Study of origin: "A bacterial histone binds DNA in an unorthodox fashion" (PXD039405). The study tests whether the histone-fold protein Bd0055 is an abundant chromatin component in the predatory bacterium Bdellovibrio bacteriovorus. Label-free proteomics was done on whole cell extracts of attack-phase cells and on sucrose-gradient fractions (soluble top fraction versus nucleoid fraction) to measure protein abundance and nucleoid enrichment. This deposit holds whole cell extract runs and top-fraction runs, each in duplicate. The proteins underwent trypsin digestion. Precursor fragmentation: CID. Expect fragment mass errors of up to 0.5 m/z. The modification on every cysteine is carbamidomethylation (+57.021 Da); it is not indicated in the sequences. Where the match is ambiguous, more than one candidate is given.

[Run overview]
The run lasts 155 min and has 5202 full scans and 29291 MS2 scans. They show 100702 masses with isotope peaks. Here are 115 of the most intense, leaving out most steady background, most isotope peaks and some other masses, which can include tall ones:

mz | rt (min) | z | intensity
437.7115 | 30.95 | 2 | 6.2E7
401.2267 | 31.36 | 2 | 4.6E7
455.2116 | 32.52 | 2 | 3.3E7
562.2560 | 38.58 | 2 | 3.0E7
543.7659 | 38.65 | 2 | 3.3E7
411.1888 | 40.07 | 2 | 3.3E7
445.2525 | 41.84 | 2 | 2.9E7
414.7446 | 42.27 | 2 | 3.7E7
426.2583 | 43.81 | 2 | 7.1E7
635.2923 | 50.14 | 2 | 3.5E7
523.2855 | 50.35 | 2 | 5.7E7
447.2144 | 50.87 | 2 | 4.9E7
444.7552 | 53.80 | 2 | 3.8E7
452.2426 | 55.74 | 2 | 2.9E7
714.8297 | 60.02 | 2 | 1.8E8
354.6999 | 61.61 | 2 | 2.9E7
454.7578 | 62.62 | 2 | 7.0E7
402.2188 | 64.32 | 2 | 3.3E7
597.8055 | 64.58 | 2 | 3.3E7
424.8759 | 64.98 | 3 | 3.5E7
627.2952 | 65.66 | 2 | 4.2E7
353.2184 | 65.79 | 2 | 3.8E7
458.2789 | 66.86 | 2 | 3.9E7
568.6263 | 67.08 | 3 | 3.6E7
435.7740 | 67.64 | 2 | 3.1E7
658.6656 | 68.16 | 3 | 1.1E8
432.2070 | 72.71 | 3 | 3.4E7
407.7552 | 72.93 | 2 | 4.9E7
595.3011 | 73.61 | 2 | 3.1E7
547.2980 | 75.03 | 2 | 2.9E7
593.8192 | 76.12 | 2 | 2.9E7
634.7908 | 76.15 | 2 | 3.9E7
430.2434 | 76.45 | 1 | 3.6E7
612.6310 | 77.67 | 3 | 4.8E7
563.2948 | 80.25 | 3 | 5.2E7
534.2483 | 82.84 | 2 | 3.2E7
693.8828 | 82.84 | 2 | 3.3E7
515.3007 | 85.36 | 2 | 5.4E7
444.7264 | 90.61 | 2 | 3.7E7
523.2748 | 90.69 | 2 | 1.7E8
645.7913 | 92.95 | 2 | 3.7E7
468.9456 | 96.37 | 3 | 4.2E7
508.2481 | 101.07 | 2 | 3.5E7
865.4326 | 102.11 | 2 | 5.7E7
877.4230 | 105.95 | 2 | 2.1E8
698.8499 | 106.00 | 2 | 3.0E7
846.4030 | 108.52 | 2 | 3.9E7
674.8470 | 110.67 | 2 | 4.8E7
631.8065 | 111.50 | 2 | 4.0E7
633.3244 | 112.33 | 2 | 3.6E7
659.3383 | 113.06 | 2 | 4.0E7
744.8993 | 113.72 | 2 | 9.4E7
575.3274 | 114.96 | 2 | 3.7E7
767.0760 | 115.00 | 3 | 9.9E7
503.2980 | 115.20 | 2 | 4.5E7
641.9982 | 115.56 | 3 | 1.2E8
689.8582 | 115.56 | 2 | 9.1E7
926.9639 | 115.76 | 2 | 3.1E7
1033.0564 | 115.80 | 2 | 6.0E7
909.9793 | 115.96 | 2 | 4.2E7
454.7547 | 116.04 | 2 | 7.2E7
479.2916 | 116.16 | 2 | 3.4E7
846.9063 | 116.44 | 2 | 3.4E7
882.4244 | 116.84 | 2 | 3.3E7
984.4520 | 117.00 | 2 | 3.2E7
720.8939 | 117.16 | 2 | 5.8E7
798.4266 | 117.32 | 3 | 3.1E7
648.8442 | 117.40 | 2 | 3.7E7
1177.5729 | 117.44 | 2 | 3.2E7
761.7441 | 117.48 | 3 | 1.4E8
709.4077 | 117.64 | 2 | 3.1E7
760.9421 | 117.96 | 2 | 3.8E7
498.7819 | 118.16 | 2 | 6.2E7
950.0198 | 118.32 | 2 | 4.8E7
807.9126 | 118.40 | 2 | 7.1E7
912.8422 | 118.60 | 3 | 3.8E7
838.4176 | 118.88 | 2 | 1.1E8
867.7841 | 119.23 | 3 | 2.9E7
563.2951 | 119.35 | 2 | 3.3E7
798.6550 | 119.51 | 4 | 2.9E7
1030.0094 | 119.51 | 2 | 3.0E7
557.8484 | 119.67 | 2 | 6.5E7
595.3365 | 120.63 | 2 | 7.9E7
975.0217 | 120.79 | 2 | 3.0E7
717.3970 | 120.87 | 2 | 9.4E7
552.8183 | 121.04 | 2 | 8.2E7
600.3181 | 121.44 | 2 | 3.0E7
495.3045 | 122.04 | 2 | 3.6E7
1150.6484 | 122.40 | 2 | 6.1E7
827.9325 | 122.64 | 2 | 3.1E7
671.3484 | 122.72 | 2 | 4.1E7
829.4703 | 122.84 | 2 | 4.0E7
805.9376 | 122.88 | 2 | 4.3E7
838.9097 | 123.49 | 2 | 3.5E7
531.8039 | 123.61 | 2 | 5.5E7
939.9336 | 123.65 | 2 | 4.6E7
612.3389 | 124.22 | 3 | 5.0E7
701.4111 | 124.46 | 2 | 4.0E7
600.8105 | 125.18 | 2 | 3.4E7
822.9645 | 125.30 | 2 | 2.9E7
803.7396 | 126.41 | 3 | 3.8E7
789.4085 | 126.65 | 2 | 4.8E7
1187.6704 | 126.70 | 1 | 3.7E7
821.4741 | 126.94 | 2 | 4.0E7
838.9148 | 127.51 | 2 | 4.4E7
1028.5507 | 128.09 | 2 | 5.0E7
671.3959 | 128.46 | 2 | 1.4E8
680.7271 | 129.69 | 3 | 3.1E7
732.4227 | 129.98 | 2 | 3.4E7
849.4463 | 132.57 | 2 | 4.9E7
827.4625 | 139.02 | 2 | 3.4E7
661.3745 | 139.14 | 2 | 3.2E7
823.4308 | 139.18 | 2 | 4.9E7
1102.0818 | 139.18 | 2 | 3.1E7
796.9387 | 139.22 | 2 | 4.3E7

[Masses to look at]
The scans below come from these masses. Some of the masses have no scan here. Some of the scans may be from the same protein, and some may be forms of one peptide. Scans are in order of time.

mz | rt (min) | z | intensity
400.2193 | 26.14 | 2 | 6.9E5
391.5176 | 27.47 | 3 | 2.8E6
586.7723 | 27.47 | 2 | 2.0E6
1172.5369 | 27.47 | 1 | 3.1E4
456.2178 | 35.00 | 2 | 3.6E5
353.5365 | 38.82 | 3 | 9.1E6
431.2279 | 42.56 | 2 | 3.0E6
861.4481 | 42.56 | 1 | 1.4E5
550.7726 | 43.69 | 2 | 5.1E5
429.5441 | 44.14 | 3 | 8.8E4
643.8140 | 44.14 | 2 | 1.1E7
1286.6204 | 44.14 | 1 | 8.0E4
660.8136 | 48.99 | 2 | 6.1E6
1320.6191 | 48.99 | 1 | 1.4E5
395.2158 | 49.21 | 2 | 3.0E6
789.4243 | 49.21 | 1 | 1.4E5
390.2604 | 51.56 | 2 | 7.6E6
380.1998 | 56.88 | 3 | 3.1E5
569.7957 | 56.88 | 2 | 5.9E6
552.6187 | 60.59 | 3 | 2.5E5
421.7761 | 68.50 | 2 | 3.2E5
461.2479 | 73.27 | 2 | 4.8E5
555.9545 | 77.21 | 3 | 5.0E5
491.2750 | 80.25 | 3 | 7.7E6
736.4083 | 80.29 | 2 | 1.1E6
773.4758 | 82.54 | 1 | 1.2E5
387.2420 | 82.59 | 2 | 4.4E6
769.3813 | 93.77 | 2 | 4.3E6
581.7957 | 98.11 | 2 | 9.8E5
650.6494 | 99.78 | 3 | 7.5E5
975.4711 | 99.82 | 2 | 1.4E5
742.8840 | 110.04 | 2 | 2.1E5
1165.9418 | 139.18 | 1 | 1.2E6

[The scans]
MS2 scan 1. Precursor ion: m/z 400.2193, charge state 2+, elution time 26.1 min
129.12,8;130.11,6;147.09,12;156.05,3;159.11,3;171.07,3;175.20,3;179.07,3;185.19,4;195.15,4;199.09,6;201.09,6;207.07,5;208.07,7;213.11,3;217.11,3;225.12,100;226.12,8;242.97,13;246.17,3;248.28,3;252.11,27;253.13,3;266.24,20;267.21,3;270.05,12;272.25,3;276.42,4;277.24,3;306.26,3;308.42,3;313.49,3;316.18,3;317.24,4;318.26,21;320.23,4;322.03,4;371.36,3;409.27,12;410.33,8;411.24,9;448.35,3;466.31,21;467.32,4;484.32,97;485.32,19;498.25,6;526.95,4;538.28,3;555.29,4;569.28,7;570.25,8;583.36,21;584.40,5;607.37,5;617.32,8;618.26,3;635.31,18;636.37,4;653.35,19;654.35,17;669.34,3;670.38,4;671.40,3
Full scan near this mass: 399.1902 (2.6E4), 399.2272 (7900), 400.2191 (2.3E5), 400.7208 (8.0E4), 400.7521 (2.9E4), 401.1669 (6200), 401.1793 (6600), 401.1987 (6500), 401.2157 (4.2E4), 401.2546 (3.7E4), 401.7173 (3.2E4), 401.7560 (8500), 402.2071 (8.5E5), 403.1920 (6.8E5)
Peptide call: ESVLSHK (95%)
Protein: O-methyltransferase (Bd0381, Q6MQS9)
Fragment matches:
ion	m/z
y1	147.09
y3	371.36
y4	484.32
y4(2+)	242.97
y5	583.36
y6	670.38
b2	217.11
b3	316.18
b6	653.35
y1-H2O	129.12
y2-H2O	266.24
y4-H2O	466.31
b2-H2O	199.09
b4-H2O	411.24
b5-H2O	498.25
b6-H2O	635.31
y4 iso1	485.32
y5 iso1	584.40
b6-H2O iso1	636.37

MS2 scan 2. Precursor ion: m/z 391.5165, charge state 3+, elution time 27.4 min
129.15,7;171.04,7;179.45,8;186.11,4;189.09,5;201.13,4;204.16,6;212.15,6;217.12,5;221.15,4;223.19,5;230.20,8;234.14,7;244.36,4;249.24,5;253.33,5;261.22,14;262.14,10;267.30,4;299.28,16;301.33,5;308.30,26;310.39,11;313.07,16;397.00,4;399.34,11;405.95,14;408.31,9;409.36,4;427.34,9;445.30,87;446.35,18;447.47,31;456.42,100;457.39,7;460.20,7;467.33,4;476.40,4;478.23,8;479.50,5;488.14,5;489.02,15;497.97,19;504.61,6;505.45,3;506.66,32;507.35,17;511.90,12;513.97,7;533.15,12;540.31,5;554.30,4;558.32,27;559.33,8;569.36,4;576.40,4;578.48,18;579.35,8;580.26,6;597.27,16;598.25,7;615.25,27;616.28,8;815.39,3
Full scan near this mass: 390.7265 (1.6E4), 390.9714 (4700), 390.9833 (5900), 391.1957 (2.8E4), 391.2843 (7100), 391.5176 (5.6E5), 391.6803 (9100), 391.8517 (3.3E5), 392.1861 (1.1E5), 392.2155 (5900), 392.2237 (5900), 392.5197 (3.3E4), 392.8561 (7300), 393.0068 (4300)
Peptide call: CTTDHISPGGK (99%)
Protein: Aconitate hydratase A (leuC, Q6MJJ3)
Fragment matches:
ion	m/z
y2	204.16
y3	261.22
y5	445.30
y5(2+)	223.19
y6	558.32
y8(2+)	405.95
y9(2+)	456.42
y10(2+)	506.66
b4	478.23
b5	615.25
b5(2+)	308.30
b7	815.39
b7(2+)	408.31
y1-H2O	129.15
y6-H2O	540.31
y9-H2O(2+)	447.47
y10-H2O(2+)	497.97
b4-H2O	460.20
b5-H2O	597.27
b5-H2O(2+)	299.28
b7-H2O(2+)	399.34
a2	234.14
y5 iso1	446.35
y6 iso1	559.33
b5-H2O iso1	598.25
b5 iso1	616.28

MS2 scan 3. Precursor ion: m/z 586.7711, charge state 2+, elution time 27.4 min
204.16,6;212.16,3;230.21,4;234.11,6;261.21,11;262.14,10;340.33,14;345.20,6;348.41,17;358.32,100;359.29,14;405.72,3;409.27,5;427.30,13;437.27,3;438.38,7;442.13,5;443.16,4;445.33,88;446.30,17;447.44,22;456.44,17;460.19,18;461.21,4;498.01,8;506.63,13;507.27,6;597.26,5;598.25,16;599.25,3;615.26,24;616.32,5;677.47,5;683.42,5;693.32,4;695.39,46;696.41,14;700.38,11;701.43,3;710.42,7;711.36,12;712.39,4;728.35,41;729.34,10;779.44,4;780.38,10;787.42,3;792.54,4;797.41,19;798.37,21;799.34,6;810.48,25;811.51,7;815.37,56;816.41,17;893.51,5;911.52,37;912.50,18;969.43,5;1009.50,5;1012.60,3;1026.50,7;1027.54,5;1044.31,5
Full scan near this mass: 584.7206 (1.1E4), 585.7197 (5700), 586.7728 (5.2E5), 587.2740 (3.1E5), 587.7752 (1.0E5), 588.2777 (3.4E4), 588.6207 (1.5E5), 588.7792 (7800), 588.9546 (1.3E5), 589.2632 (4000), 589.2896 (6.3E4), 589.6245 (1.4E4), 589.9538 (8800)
Same neutral mass as scan 2, in a different charge state and at about the same time. Recurring here: that scan's b5, b7, y2, y3, y5, y8(2+) and y9(2+).
Peptide call: CTTDHISPGGK (99%)
Protein: Aconitate hydratase A (leuC, Q6MJJ3)
Fragment matches:
ion	m/z
y2	204.16
y3	261.21
y4	358.32
y5	445.33
y7	695.39
y7(2+)	348.41
y8	810.48
y8(2+)	405.72
y9	911.52
y9(2+)	456.44
y10	1012.60
b2	262.14
b5	615.26
b6	728.35
b7	815.37
b8	912.50
b9	969.43
b10	1026.50
y4-H2O	340.33
y5-H2O	427.30
y7-H2O	677.47
y8-H2O	792.54
y9-H2O	893.51
y9-H2O(2+)	447.44
b3-H2O	345.20
b4-H2O	460.19
b5-H2O	597.26
b6-H2O	710.42
b7-H2O	797.41
a2	234.11
a6	700.38
a7	787.42
y4 iso1	359.29
y5 iso1	446.30
b5 iso1	616.32
y7 iso1	696.41
b6 iso1	729.34
y8 iso1	811.51
b7 iso1	816.41
b10 iso1	1027.54

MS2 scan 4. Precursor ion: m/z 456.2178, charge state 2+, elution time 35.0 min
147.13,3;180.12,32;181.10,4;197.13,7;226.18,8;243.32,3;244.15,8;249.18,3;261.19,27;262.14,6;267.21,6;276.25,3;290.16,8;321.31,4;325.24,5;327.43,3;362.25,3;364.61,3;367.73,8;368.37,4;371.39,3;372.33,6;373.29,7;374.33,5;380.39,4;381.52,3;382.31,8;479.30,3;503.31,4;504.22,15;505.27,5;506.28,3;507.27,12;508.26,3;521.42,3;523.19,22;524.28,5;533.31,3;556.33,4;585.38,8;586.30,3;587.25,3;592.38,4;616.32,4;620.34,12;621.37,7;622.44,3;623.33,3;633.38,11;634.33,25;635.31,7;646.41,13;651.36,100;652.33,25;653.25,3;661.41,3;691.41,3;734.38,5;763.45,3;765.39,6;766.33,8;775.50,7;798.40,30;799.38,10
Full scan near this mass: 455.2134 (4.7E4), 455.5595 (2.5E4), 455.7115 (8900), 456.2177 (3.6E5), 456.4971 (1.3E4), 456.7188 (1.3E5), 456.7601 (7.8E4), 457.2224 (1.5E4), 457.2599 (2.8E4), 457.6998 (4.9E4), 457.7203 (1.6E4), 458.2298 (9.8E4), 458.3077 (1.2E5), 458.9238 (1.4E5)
Peptide call: IM[+15.9949]QDFNK (99%)
Protein: O-methyltransferase (Bd0381, Q6MQS9)
Fragment matches:
ion	m/z
y1	147.13
y4	523.19
y5	651.36
y6	798.40
b4	504.22
b6	765.39
b2 or y2	261.19
y5-H2O or b5-H2O	633.38
b5-NH3 or y5-NH3	634.33
y4 iso1	524.28
y5 iso1	652.33
y6 iso1	799.38

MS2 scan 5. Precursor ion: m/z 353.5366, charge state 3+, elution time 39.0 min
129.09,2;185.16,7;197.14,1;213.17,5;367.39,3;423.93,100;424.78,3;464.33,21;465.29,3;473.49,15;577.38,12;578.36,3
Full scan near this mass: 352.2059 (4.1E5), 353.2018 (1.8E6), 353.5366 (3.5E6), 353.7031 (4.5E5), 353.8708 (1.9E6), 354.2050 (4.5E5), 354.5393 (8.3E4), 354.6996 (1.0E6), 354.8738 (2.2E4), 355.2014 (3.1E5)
Peptide call: no reliable match

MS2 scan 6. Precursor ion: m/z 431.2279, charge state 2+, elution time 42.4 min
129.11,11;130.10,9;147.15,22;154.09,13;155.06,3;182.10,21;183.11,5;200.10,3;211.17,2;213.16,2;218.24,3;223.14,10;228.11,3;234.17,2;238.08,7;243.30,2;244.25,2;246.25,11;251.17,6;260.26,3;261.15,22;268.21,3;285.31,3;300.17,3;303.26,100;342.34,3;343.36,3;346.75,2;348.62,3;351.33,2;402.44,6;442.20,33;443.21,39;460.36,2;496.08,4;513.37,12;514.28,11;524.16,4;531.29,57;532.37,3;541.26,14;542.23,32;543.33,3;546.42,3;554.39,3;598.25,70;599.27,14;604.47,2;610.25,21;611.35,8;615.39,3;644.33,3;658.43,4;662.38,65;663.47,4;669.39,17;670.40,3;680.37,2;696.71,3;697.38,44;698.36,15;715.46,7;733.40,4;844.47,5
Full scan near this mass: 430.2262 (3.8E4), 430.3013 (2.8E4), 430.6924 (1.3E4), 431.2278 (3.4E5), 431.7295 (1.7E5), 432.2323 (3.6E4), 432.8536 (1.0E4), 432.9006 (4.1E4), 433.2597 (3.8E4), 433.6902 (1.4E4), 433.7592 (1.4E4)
Peptide call: QAMEVGVK (99%)
Protein: Aconitate hydratase A (leuC, Q6MJJ3)
Fragment matches:
ion	m/z
y1	147.15
y2	246.25
y3	303.26
y4	402.44
y5	531.29
y6	662.38
y7	733.40
b2	200.10
b4	460.36
y1-H2O	129.11
y3-H2O	285.31
y5-H2O	513.37
y6-H2O	644.33
b2-H2O	182.10
b4-H2O	442.20
b4-NH3	443.21
b5-H2O	541.26
b5-NH3	542.23
b6-H2O	598.25
b7-H2O	697.38
y5 iso1	532.37
b5-NH3 iso1	543.33
y6 iso1	663.47

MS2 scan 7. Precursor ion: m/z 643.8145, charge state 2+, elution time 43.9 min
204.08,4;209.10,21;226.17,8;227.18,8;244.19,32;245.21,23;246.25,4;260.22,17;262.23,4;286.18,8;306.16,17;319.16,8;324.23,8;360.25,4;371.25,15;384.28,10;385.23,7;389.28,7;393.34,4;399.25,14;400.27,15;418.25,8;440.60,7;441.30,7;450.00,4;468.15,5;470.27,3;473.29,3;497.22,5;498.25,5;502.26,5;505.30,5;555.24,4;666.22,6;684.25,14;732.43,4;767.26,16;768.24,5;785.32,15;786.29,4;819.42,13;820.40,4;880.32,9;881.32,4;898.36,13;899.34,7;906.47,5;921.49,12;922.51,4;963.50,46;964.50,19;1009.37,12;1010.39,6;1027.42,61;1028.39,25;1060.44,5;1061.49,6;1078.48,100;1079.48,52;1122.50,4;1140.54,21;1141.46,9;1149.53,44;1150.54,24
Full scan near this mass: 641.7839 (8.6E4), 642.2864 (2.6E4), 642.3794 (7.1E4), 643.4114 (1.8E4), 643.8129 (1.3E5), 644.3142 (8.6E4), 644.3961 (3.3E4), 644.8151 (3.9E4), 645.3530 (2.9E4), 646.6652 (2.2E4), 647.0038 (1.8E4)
Peptide call: HADGSSETIELK (99%)
Protein: Aconitate hydratase A (leuC, Q6MJJ3)
Fragment matches:
ion	m/z
y2	260.22
y3	389.28
y4	502.26
y6	732.43
y7	819.42
y8	906.47
y9	963.50
y10	1078.48
y11	1149.53
b2	209.10
b3	324.23
b5	468.15
b6	555.24
b7	684.25
b8	785.32
b9	898.36
b10	1027.42
b11	1140.54
y3-H2O	371.25
y10-H2O	1060.44
y10-NH3	1061.49
b3-H2O	306.16
b7-H2O	666.22
b8-H2O	767.26
b9-H2O	880.32
b10-H2O	1009.37
b11-H2O	1122.50
b8-H2O iso1	768.24
b8 iso1	786.29
y7 iso1	820.40
b9-H2O iso1	881.32
b9 iso1	899.34
y9 iso1	964.50
b10-H2O iso1	1010.39
b10 iso1	1028.39
y10 iso1	1079.48
b11 iso1	1141.46
y11 iso1	1150.54

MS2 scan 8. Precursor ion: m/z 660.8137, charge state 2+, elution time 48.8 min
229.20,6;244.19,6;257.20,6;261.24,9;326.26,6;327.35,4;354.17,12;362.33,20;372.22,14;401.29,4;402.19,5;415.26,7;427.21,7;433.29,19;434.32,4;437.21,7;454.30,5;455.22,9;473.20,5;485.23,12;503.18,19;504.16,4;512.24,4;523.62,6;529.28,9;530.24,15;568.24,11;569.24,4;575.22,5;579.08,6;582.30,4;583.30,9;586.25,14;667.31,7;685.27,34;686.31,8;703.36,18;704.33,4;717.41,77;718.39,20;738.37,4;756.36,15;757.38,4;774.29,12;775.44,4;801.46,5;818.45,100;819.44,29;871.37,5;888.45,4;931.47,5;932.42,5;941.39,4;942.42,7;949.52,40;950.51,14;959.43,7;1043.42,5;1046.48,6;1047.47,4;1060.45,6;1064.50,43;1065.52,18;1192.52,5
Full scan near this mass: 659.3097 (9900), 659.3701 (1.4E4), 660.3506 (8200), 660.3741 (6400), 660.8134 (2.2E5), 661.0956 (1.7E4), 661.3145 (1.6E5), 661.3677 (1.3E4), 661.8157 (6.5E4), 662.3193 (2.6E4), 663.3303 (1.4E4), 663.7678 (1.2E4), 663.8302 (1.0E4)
Peptide call: GAGADMTVANATNK (99%)
Protein: Aconitate hydratase A (leuC, Q6MJJ3)
Fragment matches:
ion	m/z
y2	261.24
y3	362.33
y4	433.29
y7	717.41
y8	818.45
y9	949.52
y10	1064.50
y11(2+)	568.24
y12	1192.52
b4	257.20
b5	372.22
b6	503.18
b8	703.36
b9	774.29
b10	888.45
b11	959.43
b12	1060.45
y2-NH3	244.19
y4-H2O	415.26
y5-H2O	529.28
y5-NH3	530.24
y8-NH3	801.46
y10-H2O	1046.48
b5-H2O	354.17
b6-H2O	485.23
b7-H2O	586.25
b8-H2O	685.27
b9-H2O	756.36
b10-NH3	871.37
b11-H2O	941.39
b11-NH3	942.42
b12-NH3	1043.42
a4	229.20
y4 iso1	434.32
b6 iso1	504.16
b8-H2O iso1	686.31
b8 iso1	704.33
y7 iso1	718.39
b9-H2O iso1	757.38
b9 iso1	775.44
y8 iso1	819.44
y9 iso1	950.51
y10 iso1	1065.52

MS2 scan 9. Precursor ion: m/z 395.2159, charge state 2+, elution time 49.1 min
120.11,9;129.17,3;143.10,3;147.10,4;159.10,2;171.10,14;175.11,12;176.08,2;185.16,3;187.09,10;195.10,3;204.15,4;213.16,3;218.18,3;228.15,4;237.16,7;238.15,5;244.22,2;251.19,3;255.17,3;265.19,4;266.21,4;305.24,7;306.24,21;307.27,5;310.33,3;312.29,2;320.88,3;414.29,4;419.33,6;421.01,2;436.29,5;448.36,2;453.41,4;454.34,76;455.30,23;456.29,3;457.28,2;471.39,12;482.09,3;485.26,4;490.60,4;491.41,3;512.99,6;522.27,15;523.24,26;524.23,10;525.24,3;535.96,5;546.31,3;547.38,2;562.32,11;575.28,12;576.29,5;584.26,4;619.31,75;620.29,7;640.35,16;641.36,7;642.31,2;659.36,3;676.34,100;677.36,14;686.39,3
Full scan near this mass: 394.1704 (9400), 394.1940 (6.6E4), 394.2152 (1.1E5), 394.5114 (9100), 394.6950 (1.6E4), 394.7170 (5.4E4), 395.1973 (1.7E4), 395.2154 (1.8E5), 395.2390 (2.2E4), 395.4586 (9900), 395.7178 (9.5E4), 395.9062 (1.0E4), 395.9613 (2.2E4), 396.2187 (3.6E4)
Peptide call: LGGWASAK (99%)
Protein: Aconitate hydratase A (leuC, Q6MJJ3)
Fragment matches:
ion	m/z
y1	147.10
y2	218.18
y3	305.24
y5	562.32
y6	619.31
y7	676.34
b2	171.10
b3	228.15
b4	414.29
b5	485.26
a2	143.10
immonium W	159.10
y6 iso1	620.29
y7 iso1	677.36

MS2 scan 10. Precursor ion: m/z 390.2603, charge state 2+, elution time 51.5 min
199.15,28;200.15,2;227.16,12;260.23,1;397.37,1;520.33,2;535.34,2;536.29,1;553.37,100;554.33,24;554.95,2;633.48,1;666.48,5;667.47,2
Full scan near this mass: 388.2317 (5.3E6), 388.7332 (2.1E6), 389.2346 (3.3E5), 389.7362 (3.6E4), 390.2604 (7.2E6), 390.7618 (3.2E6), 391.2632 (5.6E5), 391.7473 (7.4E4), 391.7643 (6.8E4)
Peptide call: LIGVHLK (99%)
Protein: Aconitate hydratase A (leuC, Q6MJJ3)
Fragment matches:
ion	m/z
y2	260.23
y3	397.37
y5	553.37
y6	666.48
b2	227.16
b5	520.33
b6	633.48
y5-H2O	535.34
a2	199.15
y5 iso1	554.33
y6 iso1	667.47

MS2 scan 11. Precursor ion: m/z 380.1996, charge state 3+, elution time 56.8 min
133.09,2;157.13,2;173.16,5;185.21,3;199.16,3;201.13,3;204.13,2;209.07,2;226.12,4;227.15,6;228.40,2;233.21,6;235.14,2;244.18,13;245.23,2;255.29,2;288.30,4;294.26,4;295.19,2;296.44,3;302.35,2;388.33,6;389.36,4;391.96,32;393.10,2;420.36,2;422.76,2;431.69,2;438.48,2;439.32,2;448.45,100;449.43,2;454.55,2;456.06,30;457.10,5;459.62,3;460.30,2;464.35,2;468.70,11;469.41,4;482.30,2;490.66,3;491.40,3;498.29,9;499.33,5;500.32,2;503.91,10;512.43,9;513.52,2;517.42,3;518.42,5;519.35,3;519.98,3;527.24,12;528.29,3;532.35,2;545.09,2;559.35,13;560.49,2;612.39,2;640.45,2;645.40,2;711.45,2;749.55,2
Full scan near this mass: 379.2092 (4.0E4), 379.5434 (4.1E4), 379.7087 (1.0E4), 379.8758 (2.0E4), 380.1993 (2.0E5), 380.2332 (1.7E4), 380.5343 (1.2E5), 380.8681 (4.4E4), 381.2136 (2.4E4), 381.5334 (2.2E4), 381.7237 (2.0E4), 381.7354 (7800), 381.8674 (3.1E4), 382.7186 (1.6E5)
Peptide call: DQLAAIADGHK (99%)
Protein: Aconitate hydratase A (leuC, Q6MJJ3)
Fragment matches:
ion	m/z
y4	456.06
y5	527.24
y6	640.45
y7	711.45
y8(2+)	391.96
y9(2+)	448.45
y10(2+)	512.43
b2	244.18
b2-H2O	226.12
y4 iso1	457.10
y5 iso1	528.29

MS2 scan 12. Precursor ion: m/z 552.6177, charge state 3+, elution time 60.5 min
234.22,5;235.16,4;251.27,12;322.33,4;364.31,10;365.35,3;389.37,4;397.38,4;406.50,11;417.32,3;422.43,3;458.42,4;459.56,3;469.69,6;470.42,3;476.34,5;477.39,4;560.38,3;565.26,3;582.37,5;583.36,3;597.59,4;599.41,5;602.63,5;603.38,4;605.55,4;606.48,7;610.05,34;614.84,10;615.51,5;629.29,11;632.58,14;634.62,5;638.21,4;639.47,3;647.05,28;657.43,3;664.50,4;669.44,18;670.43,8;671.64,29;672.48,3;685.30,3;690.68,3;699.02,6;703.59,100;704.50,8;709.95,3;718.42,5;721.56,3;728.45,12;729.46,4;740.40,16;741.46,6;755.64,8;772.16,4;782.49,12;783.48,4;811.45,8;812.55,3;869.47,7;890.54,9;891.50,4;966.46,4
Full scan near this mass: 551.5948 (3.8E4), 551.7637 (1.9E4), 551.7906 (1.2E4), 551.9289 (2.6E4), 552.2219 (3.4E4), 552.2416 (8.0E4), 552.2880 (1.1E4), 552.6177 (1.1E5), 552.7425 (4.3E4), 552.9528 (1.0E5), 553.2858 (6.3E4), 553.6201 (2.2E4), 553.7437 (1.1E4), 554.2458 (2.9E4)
Peptide call: IHLVM[+15.9949]GDAREELEK (99%)
Protein: O-methyltransferase (Bd0381, Q6MQS9)
Fragment matches:
ion	m/z
y3	389.37
y11(2+)	647.05
y12(2+)	703.59
b2	251.27
b3	364.31
b7	782.49
y5-H2O	629.29
b3 iso1	365.35
b7 iso1	783.48

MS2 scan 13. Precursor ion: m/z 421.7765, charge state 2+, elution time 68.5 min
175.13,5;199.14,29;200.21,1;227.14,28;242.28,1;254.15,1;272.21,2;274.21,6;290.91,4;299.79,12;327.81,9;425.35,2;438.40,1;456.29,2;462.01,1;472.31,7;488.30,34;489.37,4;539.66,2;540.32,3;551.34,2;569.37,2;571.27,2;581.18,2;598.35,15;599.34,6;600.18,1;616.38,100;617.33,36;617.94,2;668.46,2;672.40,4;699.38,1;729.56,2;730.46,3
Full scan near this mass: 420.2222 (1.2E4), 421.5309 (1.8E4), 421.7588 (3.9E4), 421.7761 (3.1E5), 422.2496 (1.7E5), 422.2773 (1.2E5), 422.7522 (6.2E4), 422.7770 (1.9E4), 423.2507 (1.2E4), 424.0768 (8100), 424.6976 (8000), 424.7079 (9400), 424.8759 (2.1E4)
Peptide call: LIQTLVR (99%)
Protein: O-methyltransferase (Bd0381, Q6MQS9)
Fragment matches:
ion	m/z
y1	175.13
y2	274.21
y4	488.30
y5	616.38
b2	227.14
b4	456.29
b5	569.37
b6	668.46
y5-H2O	598.35
y5-H2O(2+)	299.79
a2	199.14
y4 iso1	489.37
y5 iso1	617.33

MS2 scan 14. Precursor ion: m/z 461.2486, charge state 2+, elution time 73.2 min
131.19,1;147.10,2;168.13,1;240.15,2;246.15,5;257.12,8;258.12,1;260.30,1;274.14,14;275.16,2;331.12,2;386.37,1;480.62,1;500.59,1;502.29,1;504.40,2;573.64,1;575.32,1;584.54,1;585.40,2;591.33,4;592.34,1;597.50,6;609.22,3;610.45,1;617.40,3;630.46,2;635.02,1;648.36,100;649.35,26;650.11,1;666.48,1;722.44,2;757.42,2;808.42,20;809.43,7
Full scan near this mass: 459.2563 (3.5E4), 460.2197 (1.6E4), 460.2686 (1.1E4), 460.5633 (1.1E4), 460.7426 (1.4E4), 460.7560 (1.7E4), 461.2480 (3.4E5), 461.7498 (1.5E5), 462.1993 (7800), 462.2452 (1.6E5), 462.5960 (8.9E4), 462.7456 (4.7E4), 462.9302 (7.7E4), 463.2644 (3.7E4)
Peptide call: LCGMLTVK (99%)
Protein: Aconitate hydratase A (leuC, Q6MJJ3)
Fragment matches:
ion	m/z
y1	147.10
y5	591.33
y6	648.36
y7	808.42
b2	274.14
b3	331.12
b2-NH3	257.12
y5 iso1	592.34
y6 iso1	649.35
y7 iso1	809.43

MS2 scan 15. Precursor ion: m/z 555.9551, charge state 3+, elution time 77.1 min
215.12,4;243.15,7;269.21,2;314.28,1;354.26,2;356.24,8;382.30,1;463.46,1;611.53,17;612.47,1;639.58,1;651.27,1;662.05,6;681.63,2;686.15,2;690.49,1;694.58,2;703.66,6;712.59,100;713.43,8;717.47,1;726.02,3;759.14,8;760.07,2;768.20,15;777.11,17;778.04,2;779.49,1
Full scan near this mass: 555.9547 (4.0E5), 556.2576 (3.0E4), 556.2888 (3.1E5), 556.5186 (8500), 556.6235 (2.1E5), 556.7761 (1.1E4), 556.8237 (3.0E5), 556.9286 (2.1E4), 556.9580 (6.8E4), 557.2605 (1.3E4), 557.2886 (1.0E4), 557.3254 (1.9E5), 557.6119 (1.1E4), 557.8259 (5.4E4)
Peptide call: IETTPDMVQNVYKK (99%)
Protein: Aconitate hydratase A (leuC, Q6MJJ3)
Fragment matches:
ion	m/z
y4(2+)	269.21
y10(2+)	611.53
y11(2+)	662.05
y12(2+)	712.59
y13(2+)	777.11
b2	243.15
y13-H2O(2+)	768.20
a2	215.12

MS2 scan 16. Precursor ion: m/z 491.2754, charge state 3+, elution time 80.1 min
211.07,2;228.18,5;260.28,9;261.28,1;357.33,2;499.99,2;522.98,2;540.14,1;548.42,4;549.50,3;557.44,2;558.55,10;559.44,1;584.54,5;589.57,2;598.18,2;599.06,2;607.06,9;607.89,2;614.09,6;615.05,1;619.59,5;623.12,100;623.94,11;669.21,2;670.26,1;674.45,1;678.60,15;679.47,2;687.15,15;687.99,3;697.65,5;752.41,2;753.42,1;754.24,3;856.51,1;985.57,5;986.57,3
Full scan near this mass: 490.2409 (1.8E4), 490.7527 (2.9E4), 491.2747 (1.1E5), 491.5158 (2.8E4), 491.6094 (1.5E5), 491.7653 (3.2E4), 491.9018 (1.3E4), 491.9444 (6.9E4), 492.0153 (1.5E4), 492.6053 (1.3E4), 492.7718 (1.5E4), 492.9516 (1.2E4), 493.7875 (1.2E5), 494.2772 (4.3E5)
Peptide call: VQEADRVSLVDLK (99%)
Protein: Aconitate hydratase A (leuC, Q6MJJ3)
Fragment matches:
ion	m/z
y2	260.28
y6	674.45
y9(2+)	522.98
y10(2+)	558.55
y11(2+)	623.12
y12(2+)	687.15
b2	228.18
b11(2+)	607.06
b2-NH3	211.07

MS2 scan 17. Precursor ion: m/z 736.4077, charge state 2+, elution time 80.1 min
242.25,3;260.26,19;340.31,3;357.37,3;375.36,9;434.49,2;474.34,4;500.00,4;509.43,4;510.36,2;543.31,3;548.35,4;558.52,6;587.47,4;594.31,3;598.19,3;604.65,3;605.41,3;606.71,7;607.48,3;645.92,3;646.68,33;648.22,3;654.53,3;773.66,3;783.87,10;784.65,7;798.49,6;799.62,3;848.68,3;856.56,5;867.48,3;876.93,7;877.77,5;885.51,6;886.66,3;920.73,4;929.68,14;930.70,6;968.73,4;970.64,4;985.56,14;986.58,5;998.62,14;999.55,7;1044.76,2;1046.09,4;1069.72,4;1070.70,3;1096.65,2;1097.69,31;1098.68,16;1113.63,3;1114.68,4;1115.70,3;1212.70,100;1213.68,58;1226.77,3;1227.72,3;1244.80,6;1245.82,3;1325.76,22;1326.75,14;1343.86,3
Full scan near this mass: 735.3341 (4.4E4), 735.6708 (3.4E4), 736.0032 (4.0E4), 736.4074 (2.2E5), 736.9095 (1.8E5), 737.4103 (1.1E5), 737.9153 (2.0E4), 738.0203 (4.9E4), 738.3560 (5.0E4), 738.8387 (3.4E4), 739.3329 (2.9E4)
Peptide call: VQEADRVSLVDLK (99%)
Protein: Aconitate hydratase A (leuC, Q6MJJ3)
Fragment matches:
ion	m/z
y2	260.26
y3	375.36
y4	474.34
y5	587.47
y7	773.66
y8	929.68
y9	1044.76
y10(2+)	558.52
y11	1244.80
b5	543.31
b7	798.49
b8	885.51
b9	998.62
b10	1097.69
b11	1212.70
b12	1325.76
y2-H2O	242.25
y11-H2O	1226.77
b3-NH3	340.31
b8-H2O	867.48
a9	970.64
a10	1069.72
b7 iso1	799.62
b8 iso1	886.66
y8 iso1	930.70
b9 iso1	999.55
b11 iso1	1213.68
y11 iso1	1245.82
b12 iso1	1326.75

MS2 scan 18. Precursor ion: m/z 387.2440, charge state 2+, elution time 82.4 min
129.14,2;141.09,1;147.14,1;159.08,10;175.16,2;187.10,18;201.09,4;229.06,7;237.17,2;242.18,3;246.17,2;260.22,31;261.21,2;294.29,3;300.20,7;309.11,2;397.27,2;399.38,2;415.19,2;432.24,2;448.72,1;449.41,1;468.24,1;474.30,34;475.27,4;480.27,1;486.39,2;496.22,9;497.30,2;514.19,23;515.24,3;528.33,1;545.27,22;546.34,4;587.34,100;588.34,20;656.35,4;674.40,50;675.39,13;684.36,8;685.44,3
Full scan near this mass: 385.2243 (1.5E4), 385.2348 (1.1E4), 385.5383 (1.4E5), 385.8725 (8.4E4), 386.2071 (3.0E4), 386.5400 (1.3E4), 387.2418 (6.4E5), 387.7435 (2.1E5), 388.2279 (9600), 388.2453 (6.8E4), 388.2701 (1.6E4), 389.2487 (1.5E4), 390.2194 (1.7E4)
Compared with scan 17, this peptide measures about 698.33 Da lighter. Recurring here: that scan's y2, y4 and y5. Shifted by that mass: that scan's b8 to 187.10 (b2 here), b9 to 300.20 (b3 here), b10 to 399.38 (b4 here), b11 to 514.19 (b5 here).
Peptide call: VSLVDLK (90%)
Protein: Aconitate hydratase A (leuC, Q6MJJ3)
Fragment matches:
ion	m/z
y1	147.14
y2	260.22
y4	474.30
y5	587.34
y5(2+)	294.29
y6	674.40
b2	187.10
b3	300.20
b4	399.38
b5	514.19
y2-H2O	242.18
y6-H2O	656.35
b5-H2O	496.22
a2	159.08
y4 iso1	475.27
b5 iso1	515.24
y5 iso1	588.34
y6 iso1	675.39

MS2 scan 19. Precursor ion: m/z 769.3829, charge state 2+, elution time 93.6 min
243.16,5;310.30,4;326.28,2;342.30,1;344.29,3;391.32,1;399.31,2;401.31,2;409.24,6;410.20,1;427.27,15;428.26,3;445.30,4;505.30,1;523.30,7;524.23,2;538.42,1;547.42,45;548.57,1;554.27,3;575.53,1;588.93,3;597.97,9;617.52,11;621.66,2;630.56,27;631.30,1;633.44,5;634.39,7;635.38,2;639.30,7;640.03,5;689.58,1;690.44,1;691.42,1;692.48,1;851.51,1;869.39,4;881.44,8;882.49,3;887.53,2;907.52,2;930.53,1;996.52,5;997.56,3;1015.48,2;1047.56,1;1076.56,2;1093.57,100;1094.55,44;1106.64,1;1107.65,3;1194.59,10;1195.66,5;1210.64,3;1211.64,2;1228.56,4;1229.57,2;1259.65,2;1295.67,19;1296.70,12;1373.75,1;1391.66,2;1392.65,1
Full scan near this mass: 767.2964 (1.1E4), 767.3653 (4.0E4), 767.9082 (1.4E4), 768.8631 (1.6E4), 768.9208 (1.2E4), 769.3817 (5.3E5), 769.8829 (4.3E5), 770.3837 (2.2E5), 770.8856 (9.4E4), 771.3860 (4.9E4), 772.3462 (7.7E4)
Compared with scan 15, this peptide measures about 128.09 Da lighter. The peaks in common include scan 15's b2. Shifted by that mass, divided by the ion's charge: scan 15's y10(2+) to 547.42 (y9(2+) here), y11(2+) to 597.97 (y10(2+) here).
Peptide call: IETTPDMVQNVYK (99%)
Protein: Aconitate hydratase A (leuC, Q6MJJ3)
Fragment matches:
ion	m/z
y2	310.30
y3	409.24
y4	523.30
y7	881.44
y8	996.52
y9	1093.57
y9(2+)	547.42
y10	1194.59
y10(2+)	597.97
y11	1295.67
b2	243.16
b3	344.29
b4	445.30
b9	1015.48
b11	1228.56
b12	1391.66
y5-H2O	633.44
y5-NH3	634.39
y10-H2O(2+)	588.93
b3-H2O	326.28
b4-H2O	427.27
b6-H2O	639.30
b8-H2O	869.39
b11-H2O	1210.64
y3 iso1	410.20
y5-NH3 iso1	635.38
y7 iso1	882.49
y9 iso1	1094.55
y10 iso1	1195.66
b11 iso1	1229.57
y11 iso1	1296.70
b12 iso1	1392.65

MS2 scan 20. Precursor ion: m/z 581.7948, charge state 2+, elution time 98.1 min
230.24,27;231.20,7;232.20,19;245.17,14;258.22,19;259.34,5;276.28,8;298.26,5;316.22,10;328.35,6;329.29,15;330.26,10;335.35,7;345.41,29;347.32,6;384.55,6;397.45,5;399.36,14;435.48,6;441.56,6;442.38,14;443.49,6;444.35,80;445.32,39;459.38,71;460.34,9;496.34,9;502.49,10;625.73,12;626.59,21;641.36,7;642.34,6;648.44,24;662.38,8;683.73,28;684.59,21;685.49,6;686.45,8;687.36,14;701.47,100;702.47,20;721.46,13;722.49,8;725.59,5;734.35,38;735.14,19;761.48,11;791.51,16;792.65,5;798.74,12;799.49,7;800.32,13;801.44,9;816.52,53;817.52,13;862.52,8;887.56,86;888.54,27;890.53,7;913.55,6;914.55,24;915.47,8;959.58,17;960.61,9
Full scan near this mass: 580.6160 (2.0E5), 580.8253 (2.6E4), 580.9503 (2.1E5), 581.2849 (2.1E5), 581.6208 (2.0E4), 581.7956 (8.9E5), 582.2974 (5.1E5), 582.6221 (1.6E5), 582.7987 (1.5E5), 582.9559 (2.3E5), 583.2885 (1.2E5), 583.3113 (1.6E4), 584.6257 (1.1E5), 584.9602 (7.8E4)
Peptide call: QFADELNLGR (99%)
Protein: O-methyltransferase (Bd0381, Q6MQS9)
Fragment matches:
ion	m/z
y2	232.20
y3	345.41
y4	459.38
y6	701.47
y7	816.52
y8	887.56
b2	276.28
b3	347.32
y3-NH3	328.35
b2-H2O	258.22
b3-H2O	329.29
b6-H2O	686.45
b6-NH3	687.36
b8-H2O	913.55
b8-NH3	914.55
y8(2+) or b4-H2O	444.35
y4 iso1	460.34
y6 iso1	702.47
y7 iso1	817.52
y8 iso1	888.54
b8-NH3 iso1	915.47

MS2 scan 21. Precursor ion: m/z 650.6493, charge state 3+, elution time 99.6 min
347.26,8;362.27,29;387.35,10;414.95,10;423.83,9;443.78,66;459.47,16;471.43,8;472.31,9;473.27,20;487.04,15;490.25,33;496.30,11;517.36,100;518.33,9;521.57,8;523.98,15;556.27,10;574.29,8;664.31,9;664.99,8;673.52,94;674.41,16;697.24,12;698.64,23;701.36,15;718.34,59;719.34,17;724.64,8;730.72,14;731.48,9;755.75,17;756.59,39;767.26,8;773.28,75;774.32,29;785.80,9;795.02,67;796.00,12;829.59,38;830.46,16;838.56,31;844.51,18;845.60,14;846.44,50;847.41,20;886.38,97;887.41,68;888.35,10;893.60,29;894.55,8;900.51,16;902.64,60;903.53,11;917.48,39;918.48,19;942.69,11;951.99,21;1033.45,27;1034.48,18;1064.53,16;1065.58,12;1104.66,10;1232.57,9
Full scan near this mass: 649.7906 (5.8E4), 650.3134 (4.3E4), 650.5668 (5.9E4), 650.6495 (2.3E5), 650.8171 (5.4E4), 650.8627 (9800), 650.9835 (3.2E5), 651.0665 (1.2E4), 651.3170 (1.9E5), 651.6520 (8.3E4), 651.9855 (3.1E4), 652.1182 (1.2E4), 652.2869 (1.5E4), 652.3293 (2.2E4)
Peptide call: HGEYSAQIFAQLDQSQK (99%)
Protein: O-methyltransferase (Bd0381, Q6MQS9)
Fragment matches:
ion	m/z
y3	362.27
y4	490.25
y6	718.34
y7	846.44
y7(2+)	423.83
y8	917.48
y8(2+)	459.47
y9	1064.53
b4	487.04
b5	574.29
b7	773.28
b7(2+)	387.35
b8	886.38
b8(2+)	443.78
b9	1033.45
b9(2+)	517.36
b11	1232.57
b12(2+)	673.52
b13(2+)	730.72
b14(2+)	795.02
b15(2+)	838.56
b16(2+)	902.64
y4-NH3	473.27
y6-NH3	701.36
b5-H2O	556.27
b12-H2O(2+)	664.31
b14-H2O(2+)	785.80
b15-H2O(2+)	829.59
b16-H2O(2+)	893.60
y6 iso1	719.34
b7 iso1	774.32
y7 iso1	847.41
b8 iso1	887.41
y8 iso1	918.48
b9 iso1	1034.48
y9 iso1	1065.58

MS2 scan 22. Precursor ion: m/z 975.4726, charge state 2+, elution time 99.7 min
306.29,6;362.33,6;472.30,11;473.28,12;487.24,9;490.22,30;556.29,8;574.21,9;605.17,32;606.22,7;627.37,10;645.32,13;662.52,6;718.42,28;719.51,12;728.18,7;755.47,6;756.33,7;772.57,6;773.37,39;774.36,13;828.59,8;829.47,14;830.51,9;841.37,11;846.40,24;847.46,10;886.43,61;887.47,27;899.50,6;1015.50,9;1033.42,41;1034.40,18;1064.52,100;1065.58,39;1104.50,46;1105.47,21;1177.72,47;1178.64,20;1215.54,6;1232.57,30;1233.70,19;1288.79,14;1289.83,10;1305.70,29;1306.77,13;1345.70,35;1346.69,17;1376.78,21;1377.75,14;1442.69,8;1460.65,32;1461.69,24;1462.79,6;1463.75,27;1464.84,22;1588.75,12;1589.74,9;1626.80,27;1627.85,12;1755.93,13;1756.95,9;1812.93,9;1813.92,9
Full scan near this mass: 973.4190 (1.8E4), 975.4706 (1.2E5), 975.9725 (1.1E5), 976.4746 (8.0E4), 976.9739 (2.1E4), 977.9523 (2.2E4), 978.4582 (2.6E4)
Same neutral mass as scan 21, in a different charge state and at about the same time. The peaks in common include that scan's b8, b9, b11, y3, y4, y6, y7 and y9.
Peptide call: HGEYSAQIFAQLDQSQK (99%)
Protein: O-methyltransferase (Bd0381, Q6MQS9)
Fragment matches:
ion	m/z
y3	362.33
y4	490.22
y5	605.17
y6	718.42
y7	846.40
y9	1064.52
y10	1177.72
y11	1305.70
y12	1376.78
y13	1463.75
y14	1626.80
y15	1755.93
y16	1812.93
b4	487.24
b5	574.21
b6	645.32
b7	773.37
b8	886.43
b9	1033.42
b10	1104.50
b11	1232.57
b12	1345.70
b13	1460.65
b14	1588.75
y4-H2O	472.30
y4-NH3	473.28
y8-H2O	899.50
b3-H2O	306.29
b5-H2O	556.29
b6-H2O	627.37
b7-H2O	755.47
b7-NH3	756.33
b9-H2O	1015.50
b11-NH3	1215.54
b13-H2O	1442.69
y7-NH3 or b15-H2O(2+)	829.47
y5 iso1	606.22
y6 iso1	719.51
b7 iso1	774.36
y7 iso1	847.46
b8 iso1	887.47
b9 iso1	1034.40
y9 iso1	1065.58
b10 iso1	1105.47
y10 iso1	1178.64
b11 iso1	1233.70
y11 iso1	1306.77
b12 iso1	1346.69
y12 iso1	1377.75
b13 iso1	1461.69
y13 iso1	1464.84
b14 iso1	1589.74
y14 iso1	1627.85
y15 iso1	1756.95
y16 iso1	1813.92

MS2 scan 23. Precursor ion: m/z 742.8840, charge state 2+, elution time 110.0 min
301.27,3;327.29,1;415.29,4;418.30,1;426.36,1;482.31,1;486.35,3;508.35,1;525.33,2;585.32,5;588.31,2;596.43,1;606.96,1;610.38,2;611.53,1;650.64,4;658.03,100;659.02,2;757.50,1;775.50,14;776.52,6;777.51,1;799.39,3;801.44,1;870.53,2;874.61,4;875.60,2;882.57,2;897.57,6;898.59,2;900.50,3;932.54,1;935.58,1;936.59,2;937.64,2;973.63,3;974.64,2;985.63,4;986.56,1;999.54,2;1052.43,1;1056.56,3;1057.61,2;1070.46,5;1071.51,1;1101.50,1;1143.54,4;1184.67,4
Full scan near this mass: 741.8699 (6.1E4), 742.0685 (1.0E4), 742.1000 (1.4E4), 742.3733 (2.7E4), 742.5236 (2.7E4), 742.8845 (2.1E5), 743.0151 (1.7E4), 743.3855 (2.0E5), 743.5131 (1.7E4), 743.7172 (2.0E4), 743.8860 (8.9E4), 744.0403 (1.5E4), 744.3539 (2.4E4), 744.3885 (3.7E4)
Peptide call: DILSADADVVANPGK (99%)
Protein: Aconitate hydratase A (leuC, Q6MJJ3)
Fragment matches:
ion	m/z
y3	301.27
y4	415.29
y5	486.35
y6	585.32
y8	799.39
y9	870.53
y10	985.63
y11	1056.56
y12	1143.54
b8	801.44
b9	900.50
b10	999.54
b11	1070.46
b12	1184.67
y10 iso1	986.56
y11 iso1	1057.61
b11 iso1	1071.51

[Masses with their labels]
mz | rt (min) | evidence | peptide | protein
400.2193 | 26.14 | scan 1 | ESVLSHK | O-methyltransferase (Q6MQS9)
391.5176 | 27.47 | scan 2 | CTTDHISPGGK | leuC
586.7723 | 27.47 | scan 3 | CTTDHISPGGK | leuC
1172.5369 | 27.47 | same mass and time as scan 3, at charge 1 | CTTDHISPGGK | leuC
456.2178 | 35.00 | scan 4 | IM[+15.9949]QDFNK | O-methyltransferase (Q6MQS9)
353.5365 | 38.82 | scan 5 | unknown | -
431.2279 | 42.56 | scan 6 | QAMEVGVK | leuC
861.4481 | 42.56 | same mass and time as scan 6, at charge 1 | QAMEVGVK | leuC
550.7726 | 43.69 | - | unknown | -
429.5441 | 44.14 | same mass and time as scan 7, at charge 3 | HADGSSETIELK | leuC
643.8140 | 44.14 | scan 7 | HADGSSETIELK | leuC
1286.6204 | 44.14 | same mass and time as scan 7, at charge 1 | HADGSSETIELK | leuC
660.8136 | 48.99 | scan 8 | GAGADMTVANATNK | leuC
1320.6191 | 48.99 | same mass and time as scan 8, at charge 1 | GAGADMTVANATNK | leuC
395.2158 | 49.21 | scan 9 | LGGWASAK | leuC
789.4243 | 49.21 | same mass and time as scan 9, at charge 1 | LGGWASAK | leuC
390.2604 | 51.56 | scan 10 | LIGVHLK | leuC
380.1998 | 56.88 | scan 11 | DQLAAIADGHK | leuC
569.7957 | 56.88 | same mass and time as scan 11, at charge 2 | DQLAAIADGHK | leuC
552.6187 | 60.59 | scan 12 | IHLVM[+15.9949]GDAREELEK | O-methyltransferase (Q6MQS9)
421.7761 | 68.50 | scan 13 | LIQTLVR | O-methyltransferase (Q6MQS9)
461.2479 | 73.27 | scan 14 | LCGMLTVK | leuC
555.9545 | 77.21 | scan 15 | IETTPDMVQNVYKK | leuC
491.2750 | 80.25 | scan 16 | VQEADRVSLVDLK | leuC
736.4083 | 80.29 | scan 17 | VQEADRVSLVDLK | leuC
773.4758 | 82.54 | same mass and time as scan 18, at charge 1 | VSLVDLK | leuC
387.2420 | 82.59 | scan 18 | VSLVDLK | leuC
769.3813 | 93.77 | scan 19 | IETTPDMVQNVYK | leuC
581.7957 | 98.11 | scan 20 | QFADELNLGR | O-methyltransferase (Q6MQS9)
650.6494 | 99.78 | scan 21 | HGEYSAQIFAQLDQSQK | O-methyltransferase (Q6MQS9)
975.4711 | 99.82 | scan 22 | HGEYSAQIFAQLDQSQK | O-methyltransferase (Q6MQS9)
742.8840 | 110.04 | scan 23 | DILSADADVVANPGK | leuC
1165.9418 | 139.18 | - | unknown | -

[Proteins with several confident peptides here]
- Scans 1, 4, 12, 13, 20, 21 and 22: 6 peptides of O-methyltransferase (Bd0381, Q6MQS9). These scans cover residues 8-14, 34-43, 53-59, 99-115, 117-130 and 192-198 of its 223 residues.
- Scans 2, 3, 6, 7, 8, 9, 10, 11, 14, 15, 16, 17, 18, 19 and 23: 13 peptides of Aconitate hydratase A (leuC, Q6MJJ3). These scans cover residues 5-18, 106-119, 200-206, 209-216, 222-229, 284-309, 379-386, 566-576, 692-704 and 718-729 of its 752 residues.